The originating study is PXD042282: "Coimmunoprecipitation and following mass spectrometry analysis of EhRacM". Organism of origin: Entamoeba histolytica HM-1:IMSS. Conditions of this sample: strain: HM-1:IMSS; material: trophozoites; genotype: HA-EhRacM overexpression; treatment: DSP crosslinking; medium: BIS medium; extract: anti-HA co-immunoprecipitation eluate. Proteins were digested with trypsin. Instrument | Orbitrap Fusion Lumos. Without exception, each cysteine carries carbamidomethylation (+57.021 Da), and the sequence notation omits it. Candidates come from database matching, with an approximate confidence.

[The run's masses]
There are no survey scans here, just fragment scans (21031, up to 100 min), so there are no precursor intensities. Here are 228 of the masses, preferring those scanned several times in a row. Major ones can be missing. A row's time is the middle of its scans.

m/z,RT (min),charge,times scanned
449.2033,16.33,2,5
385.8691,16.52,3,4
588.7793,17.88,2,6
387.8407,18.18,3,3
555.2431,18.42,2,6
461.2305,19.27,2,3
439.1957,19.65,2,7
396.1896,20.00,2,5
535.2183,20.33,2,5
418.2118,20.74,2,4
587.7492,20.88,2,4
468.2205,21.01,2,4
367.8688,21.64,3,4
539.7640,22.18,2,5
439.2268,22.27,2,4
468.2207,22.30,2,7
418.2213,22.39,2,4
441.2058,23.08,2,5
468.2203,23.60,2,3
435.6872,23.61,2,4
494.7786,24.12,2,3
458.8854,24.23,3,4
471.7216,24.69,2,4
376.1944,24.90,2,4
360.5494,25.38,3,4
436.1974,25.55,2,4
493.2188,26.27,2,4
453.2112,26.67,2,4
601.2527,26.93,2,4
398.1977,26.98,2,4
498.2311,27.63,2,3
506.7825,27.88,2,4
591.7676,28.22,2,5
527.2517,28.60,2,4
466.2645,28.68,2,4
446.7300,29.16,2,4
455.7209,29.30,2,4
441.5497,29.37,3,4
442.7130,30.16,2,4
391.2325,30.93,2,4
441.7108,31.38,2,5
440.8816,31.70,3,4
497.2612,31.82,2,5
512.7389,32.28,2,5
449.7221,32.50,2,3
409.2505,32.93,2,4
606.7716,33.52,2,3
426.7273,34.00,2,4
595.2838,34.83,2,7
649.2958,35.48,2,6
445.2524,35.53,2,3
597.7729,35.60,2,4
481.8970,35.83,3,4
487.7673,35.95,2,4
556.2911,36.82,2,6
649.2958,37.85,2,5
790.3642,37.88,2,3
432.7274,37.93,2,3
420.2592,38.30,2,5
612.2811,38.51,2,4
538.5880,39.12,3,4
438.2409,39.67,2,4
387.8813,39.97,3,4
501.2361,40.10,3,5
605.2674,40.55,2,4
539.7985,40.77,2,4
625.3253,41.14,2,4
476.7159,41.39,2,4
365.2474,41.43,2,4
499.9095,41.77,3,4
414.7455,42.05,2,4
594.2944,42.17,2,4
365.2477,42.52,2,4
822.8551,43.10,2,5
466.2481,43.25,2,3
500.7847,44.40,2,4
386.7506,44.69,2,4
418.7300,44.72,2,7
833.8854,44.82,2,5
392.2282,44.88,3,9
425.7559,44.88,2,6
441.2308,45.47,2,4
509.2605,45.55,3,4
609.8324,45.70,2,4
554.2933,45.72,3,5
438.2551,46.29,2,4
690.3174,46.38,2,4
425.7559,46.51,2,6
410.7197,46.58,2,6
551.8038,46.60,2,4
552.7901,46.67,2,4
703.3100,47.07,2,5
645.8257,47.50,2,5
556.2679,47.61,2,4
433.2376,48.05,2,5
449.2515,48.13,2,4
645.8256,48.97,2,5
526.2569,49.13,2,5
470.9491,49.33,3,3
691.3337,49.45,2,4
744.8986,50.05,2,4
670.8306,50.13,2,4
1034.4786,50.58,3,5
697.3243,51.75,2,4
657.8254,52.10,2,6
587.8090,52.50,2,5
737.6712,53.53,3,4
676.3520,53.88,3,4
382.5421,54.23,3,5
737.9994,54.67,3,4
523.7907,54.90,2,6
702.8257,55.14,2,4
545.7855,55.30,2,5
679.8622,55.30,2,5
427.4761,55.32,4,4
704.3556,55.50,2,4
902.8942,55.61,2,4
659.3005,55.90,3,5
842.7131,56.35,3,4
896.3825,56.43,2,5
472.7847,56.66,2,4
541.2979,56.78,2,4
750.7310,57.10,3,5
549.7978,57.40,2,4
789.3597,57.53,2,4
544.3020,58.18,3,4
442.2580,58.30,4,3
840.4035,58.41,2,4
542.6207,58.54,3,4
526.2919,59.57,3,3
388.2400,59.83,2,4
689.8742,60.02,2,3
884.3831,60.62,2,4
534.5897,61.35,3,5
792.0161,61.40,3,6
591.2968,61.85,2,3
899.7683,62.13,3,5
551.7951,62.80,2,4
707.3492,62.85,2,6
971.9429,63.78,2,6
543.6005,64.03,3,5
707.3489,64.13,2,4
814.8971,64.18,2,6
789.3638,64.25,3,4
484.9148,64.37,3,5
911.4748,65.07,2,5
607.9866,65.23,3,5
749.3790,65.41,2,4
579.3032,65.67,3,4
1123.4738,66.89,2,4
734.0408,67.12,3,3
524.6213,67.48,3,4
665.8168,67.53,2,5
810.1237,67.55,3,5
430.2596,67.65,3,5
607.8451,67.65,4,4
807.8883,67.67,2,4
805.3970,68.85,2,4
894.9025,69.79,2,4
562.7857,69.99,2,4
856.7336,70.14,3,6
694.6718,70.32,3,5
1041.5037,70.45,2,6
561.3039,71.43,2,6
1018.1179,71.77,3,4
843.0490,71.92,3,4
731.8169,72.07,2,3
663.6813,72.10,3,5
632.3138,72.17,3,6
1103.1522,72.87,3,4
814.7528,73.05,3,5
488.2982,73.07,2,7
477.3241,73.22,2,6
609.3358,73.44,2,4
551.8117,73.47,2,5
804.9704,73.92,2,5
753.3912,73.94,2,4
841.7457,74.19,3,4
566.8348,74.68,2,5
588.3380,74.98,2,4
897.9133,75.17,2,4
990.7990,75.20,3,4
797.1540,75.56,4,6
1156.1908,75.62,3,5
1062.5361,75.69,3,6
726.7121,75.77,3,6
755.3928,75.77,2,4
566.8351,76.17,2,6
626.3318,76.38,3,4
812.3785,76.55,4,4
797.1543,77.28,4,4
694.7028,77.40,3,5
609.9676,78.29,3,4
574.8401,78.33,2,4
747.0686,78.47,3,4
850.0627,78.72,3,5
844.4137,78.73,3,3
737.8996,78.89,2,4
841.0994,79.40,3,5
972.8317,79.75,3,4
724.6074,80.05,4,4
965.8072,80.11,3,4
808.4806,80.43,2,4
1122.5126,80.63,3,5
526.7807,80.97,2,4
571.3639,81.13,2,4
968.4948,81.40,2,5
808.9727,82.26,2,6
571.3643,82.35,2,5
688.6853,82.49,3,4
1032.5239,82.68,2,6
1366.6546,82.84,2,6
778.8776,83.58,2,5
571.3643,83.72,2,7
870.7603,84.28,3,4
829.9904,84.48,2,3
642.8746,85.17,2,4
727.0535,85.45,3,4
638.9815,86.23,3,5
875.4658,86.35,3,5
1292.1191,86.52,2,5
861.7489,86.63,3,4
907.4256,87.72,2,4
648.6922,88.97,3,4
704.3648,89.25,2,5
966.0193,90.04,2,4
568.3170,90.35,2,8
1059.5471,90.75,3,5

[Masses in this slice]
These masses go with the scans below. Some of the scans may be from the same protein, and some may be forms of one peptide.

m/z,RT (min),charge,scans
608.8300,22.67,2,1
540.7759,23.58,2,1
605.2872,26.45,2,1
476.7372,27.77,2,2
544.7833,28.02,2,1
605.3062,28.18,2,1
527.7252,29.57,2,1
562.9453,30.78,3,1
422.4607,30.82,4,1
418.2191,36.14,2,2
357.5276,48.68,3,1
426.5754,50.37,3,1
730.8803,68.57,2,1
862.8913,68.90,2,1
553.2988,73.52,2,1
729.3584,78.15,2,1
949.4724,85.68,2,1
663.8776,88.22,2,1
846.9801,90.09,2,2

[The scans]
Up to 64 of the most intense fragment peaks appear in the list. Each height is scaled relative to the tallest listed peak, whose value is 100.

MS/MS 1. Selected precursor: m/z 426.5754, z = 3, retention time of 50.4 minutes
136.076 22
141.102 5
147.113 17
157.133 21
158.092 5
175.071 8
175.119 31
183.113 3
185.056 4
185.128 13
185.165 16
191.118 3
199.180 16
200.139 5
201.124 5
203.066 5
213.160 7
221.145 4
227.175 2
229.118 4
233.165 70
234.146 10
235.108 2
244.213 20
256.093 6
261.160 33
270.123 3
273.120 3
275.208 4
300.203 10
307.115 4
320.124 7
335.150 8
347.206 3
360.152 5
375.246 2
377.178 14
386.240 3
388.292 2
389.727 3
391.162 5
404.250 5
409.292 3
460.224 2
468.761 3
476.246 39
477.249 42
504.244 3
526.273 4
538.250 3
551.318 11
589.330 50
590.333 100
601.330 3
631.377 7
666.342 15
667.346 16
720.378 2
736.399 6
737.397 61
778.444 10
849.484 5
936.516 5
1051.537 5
Ions assigned:
147.113 → y1
199.180 → a2
227.175 → b2
275.208 → y2
388.292 → y3
389.727 → y6^2
468.761 → y8^2
526.273 → y9^2
631.377 → y5
778.444 → y6
849.484 → y7
936.516 → y8
1051.537 → y9
Proposed sequence: IIDSAFNELKK
Assignment confidence: 0.90
From: phosphatidylinositol 3-kinase (EHI_006130, C4M2P7)
Likely also present: IFIVSDR, charge 2, m/z 425.25; its peaks: y1 175.119, b2 261.160, y3 377.178, y4 476.246, y5 589.330, y6 736.399

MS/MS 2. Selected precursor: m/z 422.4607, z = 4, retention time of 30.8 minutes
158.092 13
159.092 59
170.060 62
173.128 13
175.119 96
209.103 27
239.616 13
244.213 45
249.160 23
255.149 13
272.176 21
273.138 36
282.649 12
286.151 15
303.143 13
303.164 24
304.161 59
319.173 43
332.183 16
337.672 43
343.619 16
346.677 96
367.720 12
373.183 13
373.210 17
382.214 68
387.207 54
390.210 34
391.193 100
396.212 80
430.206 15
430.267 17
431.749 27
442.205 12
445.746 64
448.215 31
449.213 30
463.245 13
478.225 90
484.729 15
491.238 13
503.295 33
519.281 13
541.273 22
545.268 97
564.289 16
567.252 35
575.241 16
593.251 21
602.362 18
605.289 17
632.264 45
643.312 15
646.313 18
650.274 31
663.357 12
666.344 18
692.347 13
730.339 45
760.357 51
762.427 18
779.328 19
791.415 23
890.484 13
Ions assigned:
158.092 → a3
175.119 → y1
239.616 → y4^2
286.151 → y2-H2O
303.164 → b7^2
304.161 → y2
337.672 → b8-H2O^2
346.677 → b8^2
373.183 → y3-H2O
387.207 → b9-H2O^2
391.193 → y3
396.212 → b9^2
445.746 → b10^2
478.225 → y4
519.281 → b11^2
575.241 → y5-H2O
593.251 → y5
632.264 → y6-H2O
650.274 → y6
692.347 → b8
779.328 → y7-H2O
791.415 → b9
890.484 → b10
Proposed sequence: GAGGKPHSVVFGDSSER
Assignment confidence: 0.99
From: LIM zinc finger domain containing protein (EHI_096420, C4LWF5)
Likely also present: WLAHNTPEGSR, charge 3, m/z 423.21; its peaks: y3 319.173, y4 448.215, y5 545.268, y6 646.313, y7 760.357

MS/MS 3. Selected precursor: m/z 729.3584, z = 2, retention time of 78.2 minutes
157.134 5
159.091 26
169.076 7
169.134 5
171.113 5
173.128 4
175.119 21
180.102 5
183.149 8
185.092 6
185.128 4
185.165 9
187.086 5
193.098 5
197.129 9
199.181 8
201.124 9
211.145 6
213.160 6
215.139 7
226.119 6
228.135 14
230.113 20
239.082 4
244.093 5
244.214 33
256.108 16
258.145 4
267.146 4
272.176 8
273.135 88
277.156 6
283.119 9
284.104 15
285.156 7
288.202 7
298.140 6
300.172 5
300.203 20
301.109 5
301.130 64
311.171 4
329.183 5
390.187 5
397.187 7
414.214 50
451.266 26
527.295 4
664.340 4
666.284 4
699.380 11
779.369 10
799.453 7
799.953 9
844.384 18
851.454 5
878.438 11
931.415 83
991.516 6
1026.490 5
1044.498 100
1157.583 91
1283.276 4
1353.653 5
Ions assigned:
159.091 → imm. W
173.128 → int LS-CO
175.119 → y1
201.124 → int LS
272.176 → int WL-CO
273.135 → a2
277.156 → int YI
283.119 → b2-H2O
284.104 → b2-NH3
288.202 → y2
300.172 → int WL
301.130 → b2
397.187 → b3-NH3
414.214 → b3
451.266 → y3
527.295 → b4
844.384 → y6
931.415 → y7
1026.490 → y8-H2O
1044.498 → y8
1157.583 → y9
Proposed sequence: NWLLSDYDYIR
Assignment confidence: 0.99
From: phosphatidylinositol 3-kinase (EHI_006130, C4M2P7)

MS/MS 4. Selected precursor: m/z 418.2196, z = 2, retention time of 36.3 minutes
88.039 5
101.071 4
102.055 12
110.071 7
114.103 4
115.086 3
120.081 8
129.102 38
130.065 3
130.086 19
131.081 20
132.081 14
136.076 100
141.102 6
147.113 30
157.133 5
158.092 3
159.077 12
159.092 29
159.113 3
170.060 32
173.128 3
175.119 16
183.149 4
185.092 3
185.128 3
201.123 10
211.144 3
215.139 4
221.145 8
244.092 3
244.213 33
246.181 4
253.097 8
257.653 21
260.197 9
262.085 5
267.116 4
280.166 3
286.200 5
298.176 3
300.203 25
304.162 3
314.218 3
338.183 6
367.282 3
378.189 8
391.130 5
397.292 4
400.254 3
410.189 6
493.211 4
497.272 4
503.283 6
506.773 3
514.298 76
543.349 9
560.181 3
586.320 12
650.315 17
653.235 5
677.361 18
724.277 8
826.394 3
Ions assigned:
102.055 → imm. E
131.081 → a2
136.076 → imm. Y
158.092 → y1-NH3
159.077 → b2
175.119 → y1
257.653 → y4^2
304.162 → y2
497.272 → y4-NH3
514.298 → y4
677.361 → y5
Proposed sequence: SAYPLER
Assignment confidence: 0.90
From: LIM zinc finger domain containing protein (EHI_096420, C4LWF5)

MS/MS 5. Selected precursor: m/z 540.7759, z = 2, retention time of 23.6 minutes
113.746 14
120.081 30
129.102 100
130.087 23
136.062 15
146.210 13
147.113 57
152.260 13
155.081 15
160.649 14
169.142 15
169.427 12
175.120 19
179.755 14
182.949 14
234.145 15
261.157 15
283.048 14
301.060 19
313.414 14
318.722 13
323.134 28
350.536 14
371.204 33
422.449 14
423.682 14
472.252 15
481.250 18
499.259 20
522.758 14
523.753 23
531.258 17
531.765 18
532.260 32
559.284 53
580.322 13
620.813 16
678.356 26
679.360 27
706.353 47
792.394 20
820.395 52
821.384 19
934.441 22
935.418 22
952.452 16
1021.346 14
Ions assigned:
120.081 → imm. F
129.102 → y1-H2O
130.087 → y1-NH3
147.113 → y1
261.157 → y2
371.204 → b3
472.252 → b4
531.765 → precursor-H2O^2
532.260 → precursor-NH3^2
559.284 → b5
678.356 → a6
706.353 → b6
820.395 → b7
934.441 → b8
Proposed sequence: RVDTSFNNK
Assignment confidence: 0.99
From: Signal peptidase, putative (EHI_031250, C4M4K7)

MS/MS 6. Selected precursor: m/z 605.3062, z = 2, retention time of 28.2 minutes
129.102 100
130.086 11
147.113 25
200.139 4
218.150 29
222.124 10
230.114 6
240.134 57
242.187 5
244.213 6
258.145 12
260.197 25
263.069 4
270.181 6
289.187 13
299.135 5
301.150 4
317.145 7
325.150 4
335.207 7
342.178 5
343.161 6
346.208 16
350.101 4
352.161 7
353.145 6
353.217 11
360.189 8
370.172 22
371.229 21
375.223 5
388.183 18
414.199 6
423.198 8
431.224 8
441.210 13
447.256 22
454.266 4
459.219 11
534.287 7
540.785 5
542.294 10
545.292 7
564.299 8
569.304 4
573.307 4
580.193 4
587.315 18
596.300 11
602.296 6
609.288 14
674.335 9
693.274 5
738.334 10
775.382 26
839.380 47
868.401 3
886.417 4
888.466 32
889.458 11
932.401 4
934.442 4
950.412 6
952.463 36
Ions assigned:
129.102 → y1-H2O
130.086 → y1-NH3
147.113 → y1
240.134 → b2-H2O
242.187 → y2-H2O
258.145 → b2
260.197 → y2
350.101 → int SM(ox)D
353.217 → b3-H2O
371.229 → b3
375.223 → y3
454.266 → b4-H2O
540.785 → y9^2
545.292 → y5-CH4SO
573.307 → precursor-CH4SO^2
596.300 → precursor-H2O^2
609.288 → y5
674.335 → y6-CH4SO
738.334 → y6
775.382 → y7-CH4SO
839.380 → y7
886.417 → b8-CH4SO
888.466 → y8-CH4SO
932.401 → b8-H2O
950.412 → b8
952.463 → y8
Proposed sequence: EKLTESM(ox)DLK
Assignment confidence: 0.99
From: Signal peptidase, putative (EHI_031250, C4M4K7)

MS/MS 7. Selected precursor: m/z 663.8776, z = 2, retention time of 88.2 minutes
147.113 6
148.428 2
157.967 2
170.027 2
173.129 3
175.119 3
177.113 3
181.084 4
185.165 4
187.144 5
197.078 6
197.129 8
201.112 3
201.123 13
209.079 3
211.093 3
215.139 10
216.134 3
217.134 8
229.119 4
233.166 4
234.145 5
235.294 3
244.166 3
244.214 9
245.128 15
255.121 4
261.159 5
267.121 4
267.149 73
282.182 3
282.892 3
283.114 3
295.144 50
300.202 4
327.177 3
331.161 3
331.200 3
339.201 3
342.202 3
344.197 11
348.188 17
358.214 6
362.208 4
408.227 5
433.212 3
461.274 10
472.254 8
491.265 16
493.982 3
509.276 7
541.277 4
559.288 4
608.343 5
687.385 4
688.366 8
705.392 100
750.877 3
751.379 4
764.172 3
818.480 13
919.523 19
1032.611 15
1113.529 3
Ions assigned:
147.113 → y1
187.144 → int IT-CO
197.129 → int IT-H2O
215.139 → int IT
216.134 → y2-H2O
217.134 → int PF-CO
233.166 → int FI-CO
234.145 → y2
245.128 → int PF
261.159 → int FI
267.149 → a2
295.144 → b2
331.161 → y3-NH3
344.197 → y6-H2O^2
348.188 → y3
358.214 → int IPF
362.208 → int FIT
408.227 → b3
461.274 → y4
472.254 → int PFIN
491.265 → b4-H2O
509.276 → b4
559.288 → int PFINS
608.343 → y5
687.385 → y6-H2O
688.366 → y6-NH3
705.392 → y6
818.480 → y7
919.523 → y8
1032.611 → y9
Proposed sequence: FFITIPFINSK
Assignment confidence: 0.99
From: Signal peptidase, putative (EHI_031250, C4M4K7)

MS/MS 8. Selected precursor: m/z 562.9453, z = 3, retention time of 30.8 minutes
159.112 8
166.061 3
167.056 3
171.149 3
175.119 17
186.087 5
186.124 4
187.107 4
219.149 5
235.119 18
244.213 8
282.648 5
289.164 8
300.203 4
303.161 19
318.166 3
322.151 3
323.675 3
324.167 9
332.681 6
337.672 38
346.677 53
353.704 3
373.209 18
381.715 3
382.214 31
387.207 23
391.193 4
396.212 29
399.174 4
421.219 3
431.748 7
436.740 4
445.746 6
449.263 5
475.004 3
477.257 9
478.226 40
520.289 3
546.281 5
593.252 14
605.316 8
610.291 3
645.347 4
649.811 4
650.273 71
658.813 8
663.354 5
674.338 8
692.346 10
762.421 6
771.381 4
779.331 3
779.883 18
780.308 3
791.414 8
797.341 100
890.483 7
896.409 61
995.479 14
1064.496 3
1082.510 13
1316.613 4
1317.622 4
The same neutral mass as scan 2, in a different charge state and at about the same time. Recurring here: scan 2's b9^2, b10, b10^2, y1, y3, y4, y5 and y6.
Ions assigned:
159.112 → int SV-CO
175.119 → y1
186.087 → b3
186.124 → int GK
187.107 → int SV
235.119 → int PH
303.161 → b7^2
322.151 → int PHS
324.167 → int HSV
337.672 → b8-H2O^2
346.677 → b8^2
387.207 → b9-H2O^2
391.193 → y3
396.212 → b9^2
399.174 → y7^2
421.219 → int PHSV
436.740 → b10-H2O^2
445.746 → b10^2
478.226 → y4
520.289 → int PHSVV
593.252 → y5
605.316 → b7
610.291 → y11^2
649.811 → y12-H2O^2
650.273 → y6
658.813 → y12^2
674.338 → b8-H2O
692.346 → b8
779.331 → y7-H2O
779.883 → y15^2
780.308 → y7-NH3
791.414 → b9
797.341 → y7
890.483 → b10
896.409 → y8
995.479 → y9
1064.496 → y10-H2O
1082.510 → y10
1316.613 → y12
1317.622 → y12 13C
Proposed sequence: GAGGKPHSVVFGDSSER
Assignment confidence: 0.99
From: LIM zinc finger domain containing protein (EHI_096420, C4LWF5)

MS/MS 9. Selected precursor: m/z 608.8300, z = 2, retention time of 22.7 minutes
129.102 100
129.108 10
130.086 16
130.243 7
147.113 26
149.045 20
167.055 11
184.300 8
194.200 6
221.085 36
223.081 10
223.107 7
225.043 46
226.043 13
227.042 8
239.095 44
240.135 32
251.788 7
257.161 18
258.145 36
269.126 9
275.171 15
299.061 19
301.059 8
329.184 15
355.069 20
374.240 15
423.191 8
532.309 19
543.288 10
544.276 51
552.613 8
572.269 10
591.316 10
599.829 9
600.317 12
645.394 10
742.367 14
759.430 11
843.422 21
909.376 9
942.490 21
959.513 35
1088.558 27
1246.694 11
Ions assigned:
129.102 → y1-H2O
130.086 → y1-NH3
147.113 → y1
240.135 → b2-H2O
257.161 → y2-H2O
258.145 → b2
275.171 → y2
329.184 → b3
374.240 → y3
532.309 → y5
544.276 → a5
572.269 → b5
599.829 → precursor-H2O^2
600.317 → precursor-NH3^2
645.394 → y6
742.367 → b7
759.430 → y7
843.422 → b8
942.490 → b9
959.513 → y9
1088.558 → y10
Proposed sequence: KEAENIGTVQK
Assignment confidence: 0.99
From: LIM zinc finger domain containing protein (EHI_096420, C4LWF5)

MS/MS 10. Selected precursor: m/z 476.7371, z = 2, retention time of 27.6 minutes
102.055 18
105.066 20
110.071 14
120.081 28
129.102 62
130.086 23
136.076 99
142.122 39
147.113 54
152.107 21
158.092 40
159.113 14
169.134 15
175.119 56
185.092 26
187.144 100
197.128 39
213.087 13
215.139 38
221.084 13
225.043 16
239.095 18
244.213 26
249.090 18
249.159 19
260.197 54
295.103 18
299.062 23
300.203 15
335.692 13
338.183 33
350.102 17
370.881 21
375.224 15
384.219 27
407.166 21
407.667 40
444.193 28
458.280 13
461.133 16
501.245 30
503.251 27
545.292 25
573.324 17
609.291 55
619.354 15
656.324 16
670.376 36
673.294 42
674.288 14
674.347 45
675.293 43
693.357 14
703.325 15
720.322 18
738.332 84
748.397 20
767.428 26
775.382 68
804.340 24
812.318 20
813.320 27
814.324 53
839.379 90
Against scan 6, this peptide measures about 257.14 Da lighter. The peaks in common include that scan's y1, y2, y3, y5, y6 and y7.
Ions assigned:
102.055 → imm. E
129.102 → y1-H2O
130.086 → y1-NH3
147.113 → y1
187.144 → a2
197.128 → b2-H2O
215.139 → b2
260.197 → y2
350.102 → int SM(ox)D
375.224 → y3
545.292 → y5-CH4SO
609.291 → y5
720.322 → y6-H2O
738.332 → y6
775.382 → y7-CH4SO
839.379 → y7
Proposed sequence: LTESM(ox)DLK
Assignment confidence: 0.99
From: Signal peptidase, putative (EHI_031250, C4M4K7)

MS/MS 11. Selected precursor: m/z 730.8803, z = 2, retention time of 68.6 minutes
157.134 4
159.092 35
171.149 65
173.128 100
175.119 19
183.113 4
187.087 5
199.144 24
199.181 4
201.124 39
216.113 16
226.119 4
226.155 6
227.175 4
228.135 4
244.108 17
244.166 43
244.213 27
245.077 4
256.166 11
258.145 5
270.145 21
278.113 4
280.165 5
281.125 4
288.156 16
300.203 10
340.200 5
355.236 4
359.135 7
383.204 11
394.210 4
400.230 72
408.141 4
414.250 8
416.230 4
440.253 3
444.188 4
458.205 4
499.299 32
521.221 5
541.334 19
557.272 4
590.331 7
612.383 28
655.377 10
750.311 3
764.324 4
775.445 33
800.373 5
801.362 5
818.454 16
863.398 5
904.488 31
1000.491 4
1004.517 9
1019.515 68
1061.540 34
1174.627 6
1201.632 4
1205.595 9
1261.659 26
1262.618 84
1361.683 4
Ions assigned:
159.092 → imm. W
171.149 → a2
175.119 → y1
199.144 → b2
216.113 → int GW-CO
226.119 → int PQ
244.108 → int GW
245.077 → int DE
256.166 → b3
359.135 → int GWD
383.204 → y3-NH3
400.230 → y3
408.141 → int DEY
458.205 → int VGWD
499.299 → y4
521.221 → int DEYI
557.272 → b5
612.383 → y5
775.445 → y6
904.488 → y7
1019.515 → y8
1061.540 → b9
1205.595 → y9
1262.618 → y10
1361.683 → y11
Proposed sequence: VVGWDEYIVPQR
Assignment confidence: 0.99
From: phosphatidylinositol 3-kinase (EHI_006130, C4M2P7)

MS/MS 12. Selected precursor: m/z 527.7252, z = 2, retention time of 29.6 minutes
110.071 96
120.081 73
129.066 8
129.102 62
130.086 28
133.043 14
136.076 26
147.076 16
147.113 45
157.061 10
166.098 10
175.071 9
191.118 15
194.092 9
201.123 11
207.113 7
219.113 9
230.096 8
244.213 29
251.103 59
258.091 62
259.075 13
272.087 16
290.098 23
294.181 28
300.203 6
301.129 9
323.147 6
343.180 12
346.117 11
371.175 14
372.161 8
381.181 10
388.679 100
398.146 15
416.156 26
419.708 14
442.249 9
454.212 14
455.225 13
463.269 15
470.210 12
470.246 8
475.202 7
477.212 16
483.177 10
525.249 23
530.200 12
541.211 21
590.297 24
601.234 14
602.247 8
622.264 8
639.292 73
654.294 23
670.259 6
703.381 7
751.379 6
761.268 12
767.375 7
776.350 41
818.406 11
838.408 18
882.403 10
Ions assigned:
110.071 → imm. H
120.081 → imm. F
129.102 → y1-H2O
130.086 → y1-NH3
133.043 → imm. C(cam)
136.076 → imm. Y
147.113 → y1
251.103 → a2
294.181 → y2
301.129 → int YH
323.147 → int HNA
346.117 → int NAC
388.679 → y6^2
398.146 → b3-H2O
416.156 → b3
454.212 → y3
470.210 → y7^2
483.177 → int HNAC
525.249 → y4
530.200 → b4
601.234 → b5
622.264 → y5-NH3
639.292 → y5
761.268 → b6
776.350 → y6
Proposed sequence: DYHNACFK
Assignment confidence: 0.99
From: LIM zinc finger domain containing protein (EHI_096420, C4LWF5)

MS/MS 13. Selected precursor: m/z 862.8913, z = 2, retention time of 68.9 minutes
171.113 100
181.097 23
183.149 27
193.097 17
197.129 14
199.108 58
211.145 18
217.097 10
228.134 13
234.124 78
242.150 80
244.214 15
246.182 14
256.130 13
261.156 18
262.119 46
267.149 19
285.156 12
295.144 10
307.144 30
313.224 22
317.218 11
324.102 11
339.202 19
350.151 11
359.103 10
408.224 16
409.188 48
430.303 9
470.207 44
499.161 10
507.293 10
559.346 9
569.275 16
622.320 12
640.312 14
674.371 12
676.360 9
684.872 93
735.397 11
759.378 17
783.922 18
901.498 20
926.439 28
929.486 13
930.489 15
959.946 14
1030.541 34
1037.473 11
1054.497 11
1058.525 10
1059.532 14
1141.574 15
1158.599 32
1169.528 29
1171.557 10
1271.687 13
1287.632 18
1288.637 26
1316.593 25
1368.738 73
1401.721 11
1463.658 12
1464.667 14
Ions assigned:
234.124 → a2
262.119 → b2
307.144 → y2
409.188 → b3
470.207 → y3
569.275 → y4
640.312 → y5
926.439 → y8
1037.473 → y9-NH3
1054.497 → y9
1169.528 → y10
1316.593 → y11
1463.658 → y12
1464.667 → y12 13C
Proposed sequence: NFFFDQGTQAVYCK
Assignment confidence: 0.99
From: LIM zinc finger domain containing protein (EHI_096420, C4LWF5)

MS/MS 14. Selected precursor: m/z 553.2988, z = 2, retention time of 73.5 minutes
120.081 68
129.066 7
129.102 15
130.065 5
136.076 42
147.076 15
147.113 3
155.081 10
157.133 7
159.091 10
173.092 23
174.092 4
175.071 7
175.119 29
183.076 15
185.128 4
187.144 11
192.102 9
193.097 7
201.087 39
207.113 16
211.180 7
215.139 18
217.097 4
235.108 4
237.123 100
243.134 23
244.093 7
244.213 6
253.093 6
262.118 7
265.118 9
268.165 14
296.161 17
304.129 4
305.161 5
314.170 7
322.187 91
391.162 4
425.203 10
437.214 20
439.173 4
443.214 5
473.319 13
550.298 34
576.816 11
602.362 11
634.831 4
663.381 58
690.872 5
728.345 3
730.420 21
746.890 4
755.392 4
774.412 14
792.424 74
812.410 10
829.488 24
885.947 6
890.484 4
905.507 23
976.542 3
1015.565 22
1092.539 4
Ions assigned:
120.081 → imm. F
157.133 → int AI-CO
173.092 → a2
175.119 → y1
183.076 → b2-H2O
185.128 → int AI
201.087 → b2
215.139 → int IE-CO
243.134 → int IE
296.161 → b3-H2O
305.161 → y2-NH3
314.170 → b3
322.187 → y2
425.203 → b4-H2O
437.214 → y3
443.214 → b4
550.298 → y4
663.381 → y5
774.412 → y6-H2O
792.424 → y6
905.507 → y7
976.542 → y8
Proposed sequence: EAIELLDFR
Assignment confidence: 0.99
From: phosphatidylinositol 3-kinase (EHI_006130, C4M2P7)
Likely also present: TYSSFNELDHWVQEGLKR, charge 4, m/z 553.02; its peaks: b2 265.118, y4 473.319, y5 602.362, y6 730.420, y7 829.488, y8 1015.565

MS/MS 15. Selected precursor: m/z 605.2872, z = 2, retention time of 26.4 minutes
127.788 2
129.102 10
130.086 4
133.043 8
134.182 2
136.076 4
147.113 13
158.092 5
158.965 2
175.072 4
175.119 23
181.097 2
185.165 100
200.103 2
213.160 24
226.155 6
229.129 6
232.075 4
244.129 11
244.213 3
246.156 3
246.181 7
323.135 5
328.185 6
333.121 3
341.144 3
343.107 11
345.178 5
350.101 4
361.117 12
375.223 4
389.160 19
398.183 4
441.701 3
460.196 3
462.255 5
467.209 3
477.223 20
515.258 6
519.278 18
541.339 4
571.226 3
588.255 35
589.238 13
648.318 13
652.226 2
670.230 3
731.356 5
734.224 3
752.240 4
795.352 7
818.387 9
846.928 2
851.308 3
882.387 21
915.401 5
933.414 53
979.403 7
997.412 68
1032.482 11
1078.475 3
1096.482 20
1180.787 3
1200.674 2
Ions assigned:
129.102 → y1-H2O
130.086 → y1-NH3
147.113 → y1
185.165 → a2
213.160 → b2
246.181 → y2
328.185 → b3
350.101 → int DSM(ox)
375.223 → y3
398.183 → y7^2
441.701 → y8^2
462.255 → y4
519.278 → y5
648.318 → y6
731.356 → y7-CH4SO
795.352 → y7
818.387 → y8-CH4SO
882.387 → y8
933.414 → y9-CH4SO
979.403 → y9-H2O
997.412 → y9
1032.482 → y10-CH4SO
1078.475 → y10-H2O
1096.482 → y10
Proposed sequence: IVDSM(ox)EGSEVK
Assignment confidence: 0.99
From: phosphatidylinositol 3-kinase (EHI_006130, C4M2P7)

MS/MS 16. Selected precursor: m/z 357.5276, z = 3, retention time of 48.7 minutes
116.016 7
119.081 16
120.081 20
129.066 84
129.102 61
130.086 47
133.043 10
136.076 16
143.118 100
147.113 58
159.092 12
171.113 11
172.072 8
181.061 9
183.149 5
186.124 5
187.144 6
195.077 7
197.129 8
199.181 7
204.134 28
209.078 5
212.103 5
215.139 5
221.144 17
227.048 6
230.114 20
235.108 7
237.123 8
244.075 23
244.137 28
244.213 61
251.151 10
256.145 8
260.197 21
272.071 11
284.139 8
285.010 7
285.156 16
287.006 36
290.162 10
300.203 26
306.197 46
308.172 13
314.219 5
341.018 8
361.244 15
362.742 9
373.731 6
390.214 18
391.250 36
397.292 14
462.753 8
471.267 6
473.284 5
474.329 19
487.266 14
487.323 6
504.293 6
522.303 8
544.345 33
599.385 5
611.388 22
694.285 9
Ions assigned:
129.102 → y1-H2O
130.086 → y1-NH3
133.043 → imm. C(cam)
147.113 → y1
260.197 → y2
272.071 → b2-H2O
306.197 → y5^2
308.172 → int GLH
361.244 → y3
362.742 → y6^2
391.250 → y7^2
462.753 → y8-NH3^2
471.267 → y8^2
474.329 → y4
611.388 → y5
Proposed sequence: ECGLHLTLK
Assignment confidence: 0.99
From: LIM zinc finger domain containing protein (EHI_096420, C4LWF5)

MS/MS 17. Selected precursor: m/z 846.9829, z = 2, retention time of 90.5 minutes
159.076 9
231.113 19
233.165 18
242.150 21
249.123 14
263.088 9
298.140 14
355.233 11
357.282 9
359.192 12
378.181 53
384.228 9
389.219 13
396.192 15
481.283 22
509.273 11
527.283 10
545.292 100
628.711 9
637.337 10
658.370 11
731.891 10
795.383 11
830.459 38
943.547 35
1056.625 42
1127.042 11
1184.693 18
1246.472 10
Ions assigned:
231.113 → b2-H2O
242.150 → int IQ
249.123 → b2
298.140 → int PAE
355.233 → int IQL
359.192 → y3-H2O
378.181 → b3-H2O
389.219 → int FIQ
396.192 → b3
481.283 → a4
509.273 → b4
527.283 → y5-H2O
545.292 → y5
637.337 → b5
658.370 → y6
830.459 → y8
943.547 → y9
1056.625 → y10
1184.693 → y11
Proposed sequence: FTFIQLIATLPAETK
Assignment confidence: 0.99
From: phosphatidylinositol 3-kinase (EHI_006130, C4M2P7)

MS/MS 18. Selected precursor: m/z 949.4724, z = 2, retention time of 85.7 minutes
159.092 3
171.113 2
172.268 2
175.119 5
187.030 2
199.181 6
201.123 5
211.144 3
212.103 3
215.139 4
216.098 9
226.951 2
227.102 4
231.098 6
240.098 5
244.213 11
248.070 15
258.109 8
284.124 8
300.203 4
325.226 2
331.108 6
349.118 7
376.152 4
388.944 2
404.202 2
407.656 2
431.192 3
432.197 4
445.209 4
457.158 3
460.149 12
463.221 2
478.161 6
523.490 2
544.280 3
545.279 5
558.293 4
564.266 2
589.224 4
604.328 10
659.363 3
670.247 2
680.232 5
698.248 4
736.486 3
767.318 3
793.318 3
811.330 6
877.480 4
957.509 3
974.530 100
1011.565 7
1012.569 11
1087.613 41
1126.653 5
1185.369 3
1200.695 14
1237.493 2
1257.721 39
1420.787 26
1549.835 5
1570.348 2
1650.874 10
Ions assigned:
171.113 → int GI
175.119 → y1
211.144 → int IP
231.098 → int TE
248.070 → b2
331.108 → b3-H2O
349.118 → b3
445.209 → int PAFE
460.149 → b4-H2O
463.221 → int EYGI
478.161 → b4
558.293 → int PAFEL
670.247 → a6
680.232 → b6-H2O
698.248 → b6
793.318 → b7-H2O
811.330 → b7
877.480 → y7
957.509 → y8-NH3
974.530 → y8
1087.613 → y9
1200.695 → y10
1257.721 → y11
1420.787 → y12
1549.835 → y13
1650.874 → y14
Proposed sequence: SCTEYGIIPAFELIER
Assignment confidence: 0.99
From: phosphatidylinositol 3-kinase (EHI_006130, C4M2P7)

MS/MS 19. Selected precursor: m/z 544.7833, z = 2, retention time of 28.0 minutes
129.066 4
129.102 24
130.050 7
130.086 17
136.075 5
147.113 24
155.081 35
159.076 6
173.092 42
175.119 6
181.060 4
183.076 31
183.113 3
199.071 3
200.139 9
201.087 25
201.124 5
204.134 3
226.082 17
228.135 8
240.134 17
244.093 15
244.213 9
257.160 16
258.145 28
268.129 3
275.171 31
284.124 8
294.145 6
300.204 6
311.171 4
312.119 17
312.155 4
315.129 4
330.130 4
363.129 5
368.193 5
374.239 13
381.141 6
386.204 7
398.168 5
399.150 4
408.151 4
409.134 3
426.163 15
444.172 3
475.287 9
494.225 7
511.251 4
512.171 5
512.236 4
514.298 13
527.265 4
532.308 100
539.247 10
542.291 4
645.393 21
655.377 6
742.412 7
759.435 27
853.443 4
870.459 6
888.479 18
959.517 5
Relative to scan 9, this peptide measures about 128.09 Da lighter. Recurring here: that scan's y1, y2, y3, y5, y6, y7 and y9. Shifted by that mass: scan 9's b3 to 201.087 (b2 here), b5 to 444.172 (b4 here).
Ions assigned:
129.102 → y1-H2O
130.086 → y1-NH3
147.113 → y1
159.076 → int GT
173.092 → a2
183.076 → b2-H2O
183.113 → int TV-H2O
200.139 → int NI-CO
201.087 → b2
201.124 → int TV
226.082 → int EN-H2O
228.135 → int NI
244.093 → int EN
257.160 → y2-H2O
258.145 → y2-NH3
275.171 → y2
312.119 → b3-H2O
315.129 → int AEN
330.130 → b3
374.239 → y3
386.204 → int NIGT
426.163 → b4-H2O
444.172 → b4
475.287 → y4
514.298 → y5-H2O
532.308 → y5
539.247 → b5-H2O
645.393 → y6
742.412 → y7-NH3
759.435 → y7
870.459 → y8-H2O
888.479 → y8
959.517 → y9
Proposed sequence: EAENIGTVQK
Assignment confidence: 0.99
From: LIM zinc finger domain containing protein (EHI_096420, C4LWF5)

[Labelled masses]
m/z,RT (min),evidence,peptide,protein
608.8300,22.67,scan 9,KEAENIGTVQK,LIM zinc finger domain containing protein (C4LWF5)
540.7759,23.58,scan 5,RVDTSFNNK,"Signal peptidase, putative (C4M4K7)"
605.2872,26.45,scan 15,IVDSM(ox)EGSEVK,phosphatidylinositol 3-kinase (C4M2P7)
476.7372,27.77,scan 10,LTESM(ox)DLK,"Signal peptidase, putative (C4M4K7)"
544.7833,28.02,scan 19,EAENIGTVQK,LIM zinc finger domain containing protein (C4LWF5)
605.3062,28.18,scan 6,EKLTESM(ox)DLK,"Signal peptidase, putative (C4M4K7)"
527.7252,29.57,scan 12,DYHNACFK,LIM zinc finger domain containing protein (C4LWF5)
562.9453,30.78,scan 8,GAGGKPHSVVFGDSSER,LIM zinc finger domain containing protein (C4LWF5)
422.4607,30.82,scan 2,GAGGKPHSVVFGDSSER,LIM zinc finger domain containing protein (C4LWF5)
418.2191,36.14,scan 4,SAYPLER,LIM zinc finger domain containing protein (C4LWF5)
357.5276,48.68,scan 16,ECGLHLTLK,LIM zinc finger domain containing protein (C4LWF5)
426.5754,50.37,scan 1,IIDSAFNELKK,phosphatidylinositol 3-kinase (C4M2P7)
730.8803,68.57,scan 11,VVGWDEYIVPQR,phosphatidylinositol 3-kinase (C4M2P7)
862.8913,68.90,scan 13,NFFFDQGTQAVYCK,LIM zinc finger domain containing protein (C4LWF5)
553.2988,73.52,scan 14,EAIELLDFR,phosphatidylinositol 3-kinase (C4M2P7)
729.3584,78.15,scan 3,NWLLSDYDYIR,phosphatidylinositol 3-kinase (C4M2P7)
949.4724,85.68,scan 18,SCTEYGIIPAFELIER,phosphatidylinositol 3-kinase (C4M2P7)
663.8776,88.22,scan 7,FFITIPFINSK,"Signal peptidase, putative (C4M4K7)"
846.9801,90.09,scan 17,FTFIQLIATLPAETK,phosphatidylinositol 3-kinase (C4M2P7)

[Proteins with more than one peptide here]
- Scans 1, 3, 11, 14, 15, 17 and 18: 7 peptides of phosphatidylinositol 3-kinase (EHI_006130, C4M2P7). These scans cover residues 68-78, 85-100, 214-224, 242-253, 258-268, 397-411 and 591-599 of its 1047 residues.
- Scans 2, 4, 8, 9, 12, 13, 16 and 19: 7 peptides of LIM zinc finger domain containing protein (EHI_096420, C4LWF5). These scans cover residues 12-18, 25-32, 35-57 and 83-110 of its 145 residues.
- Scans 5, 6, 7 and 10: 4 peptides of Signal peptidase, putative (EHI_031250, C4M4K7). These scans cover residues 34-43, 104-114 and 235-243 of its 340 residues.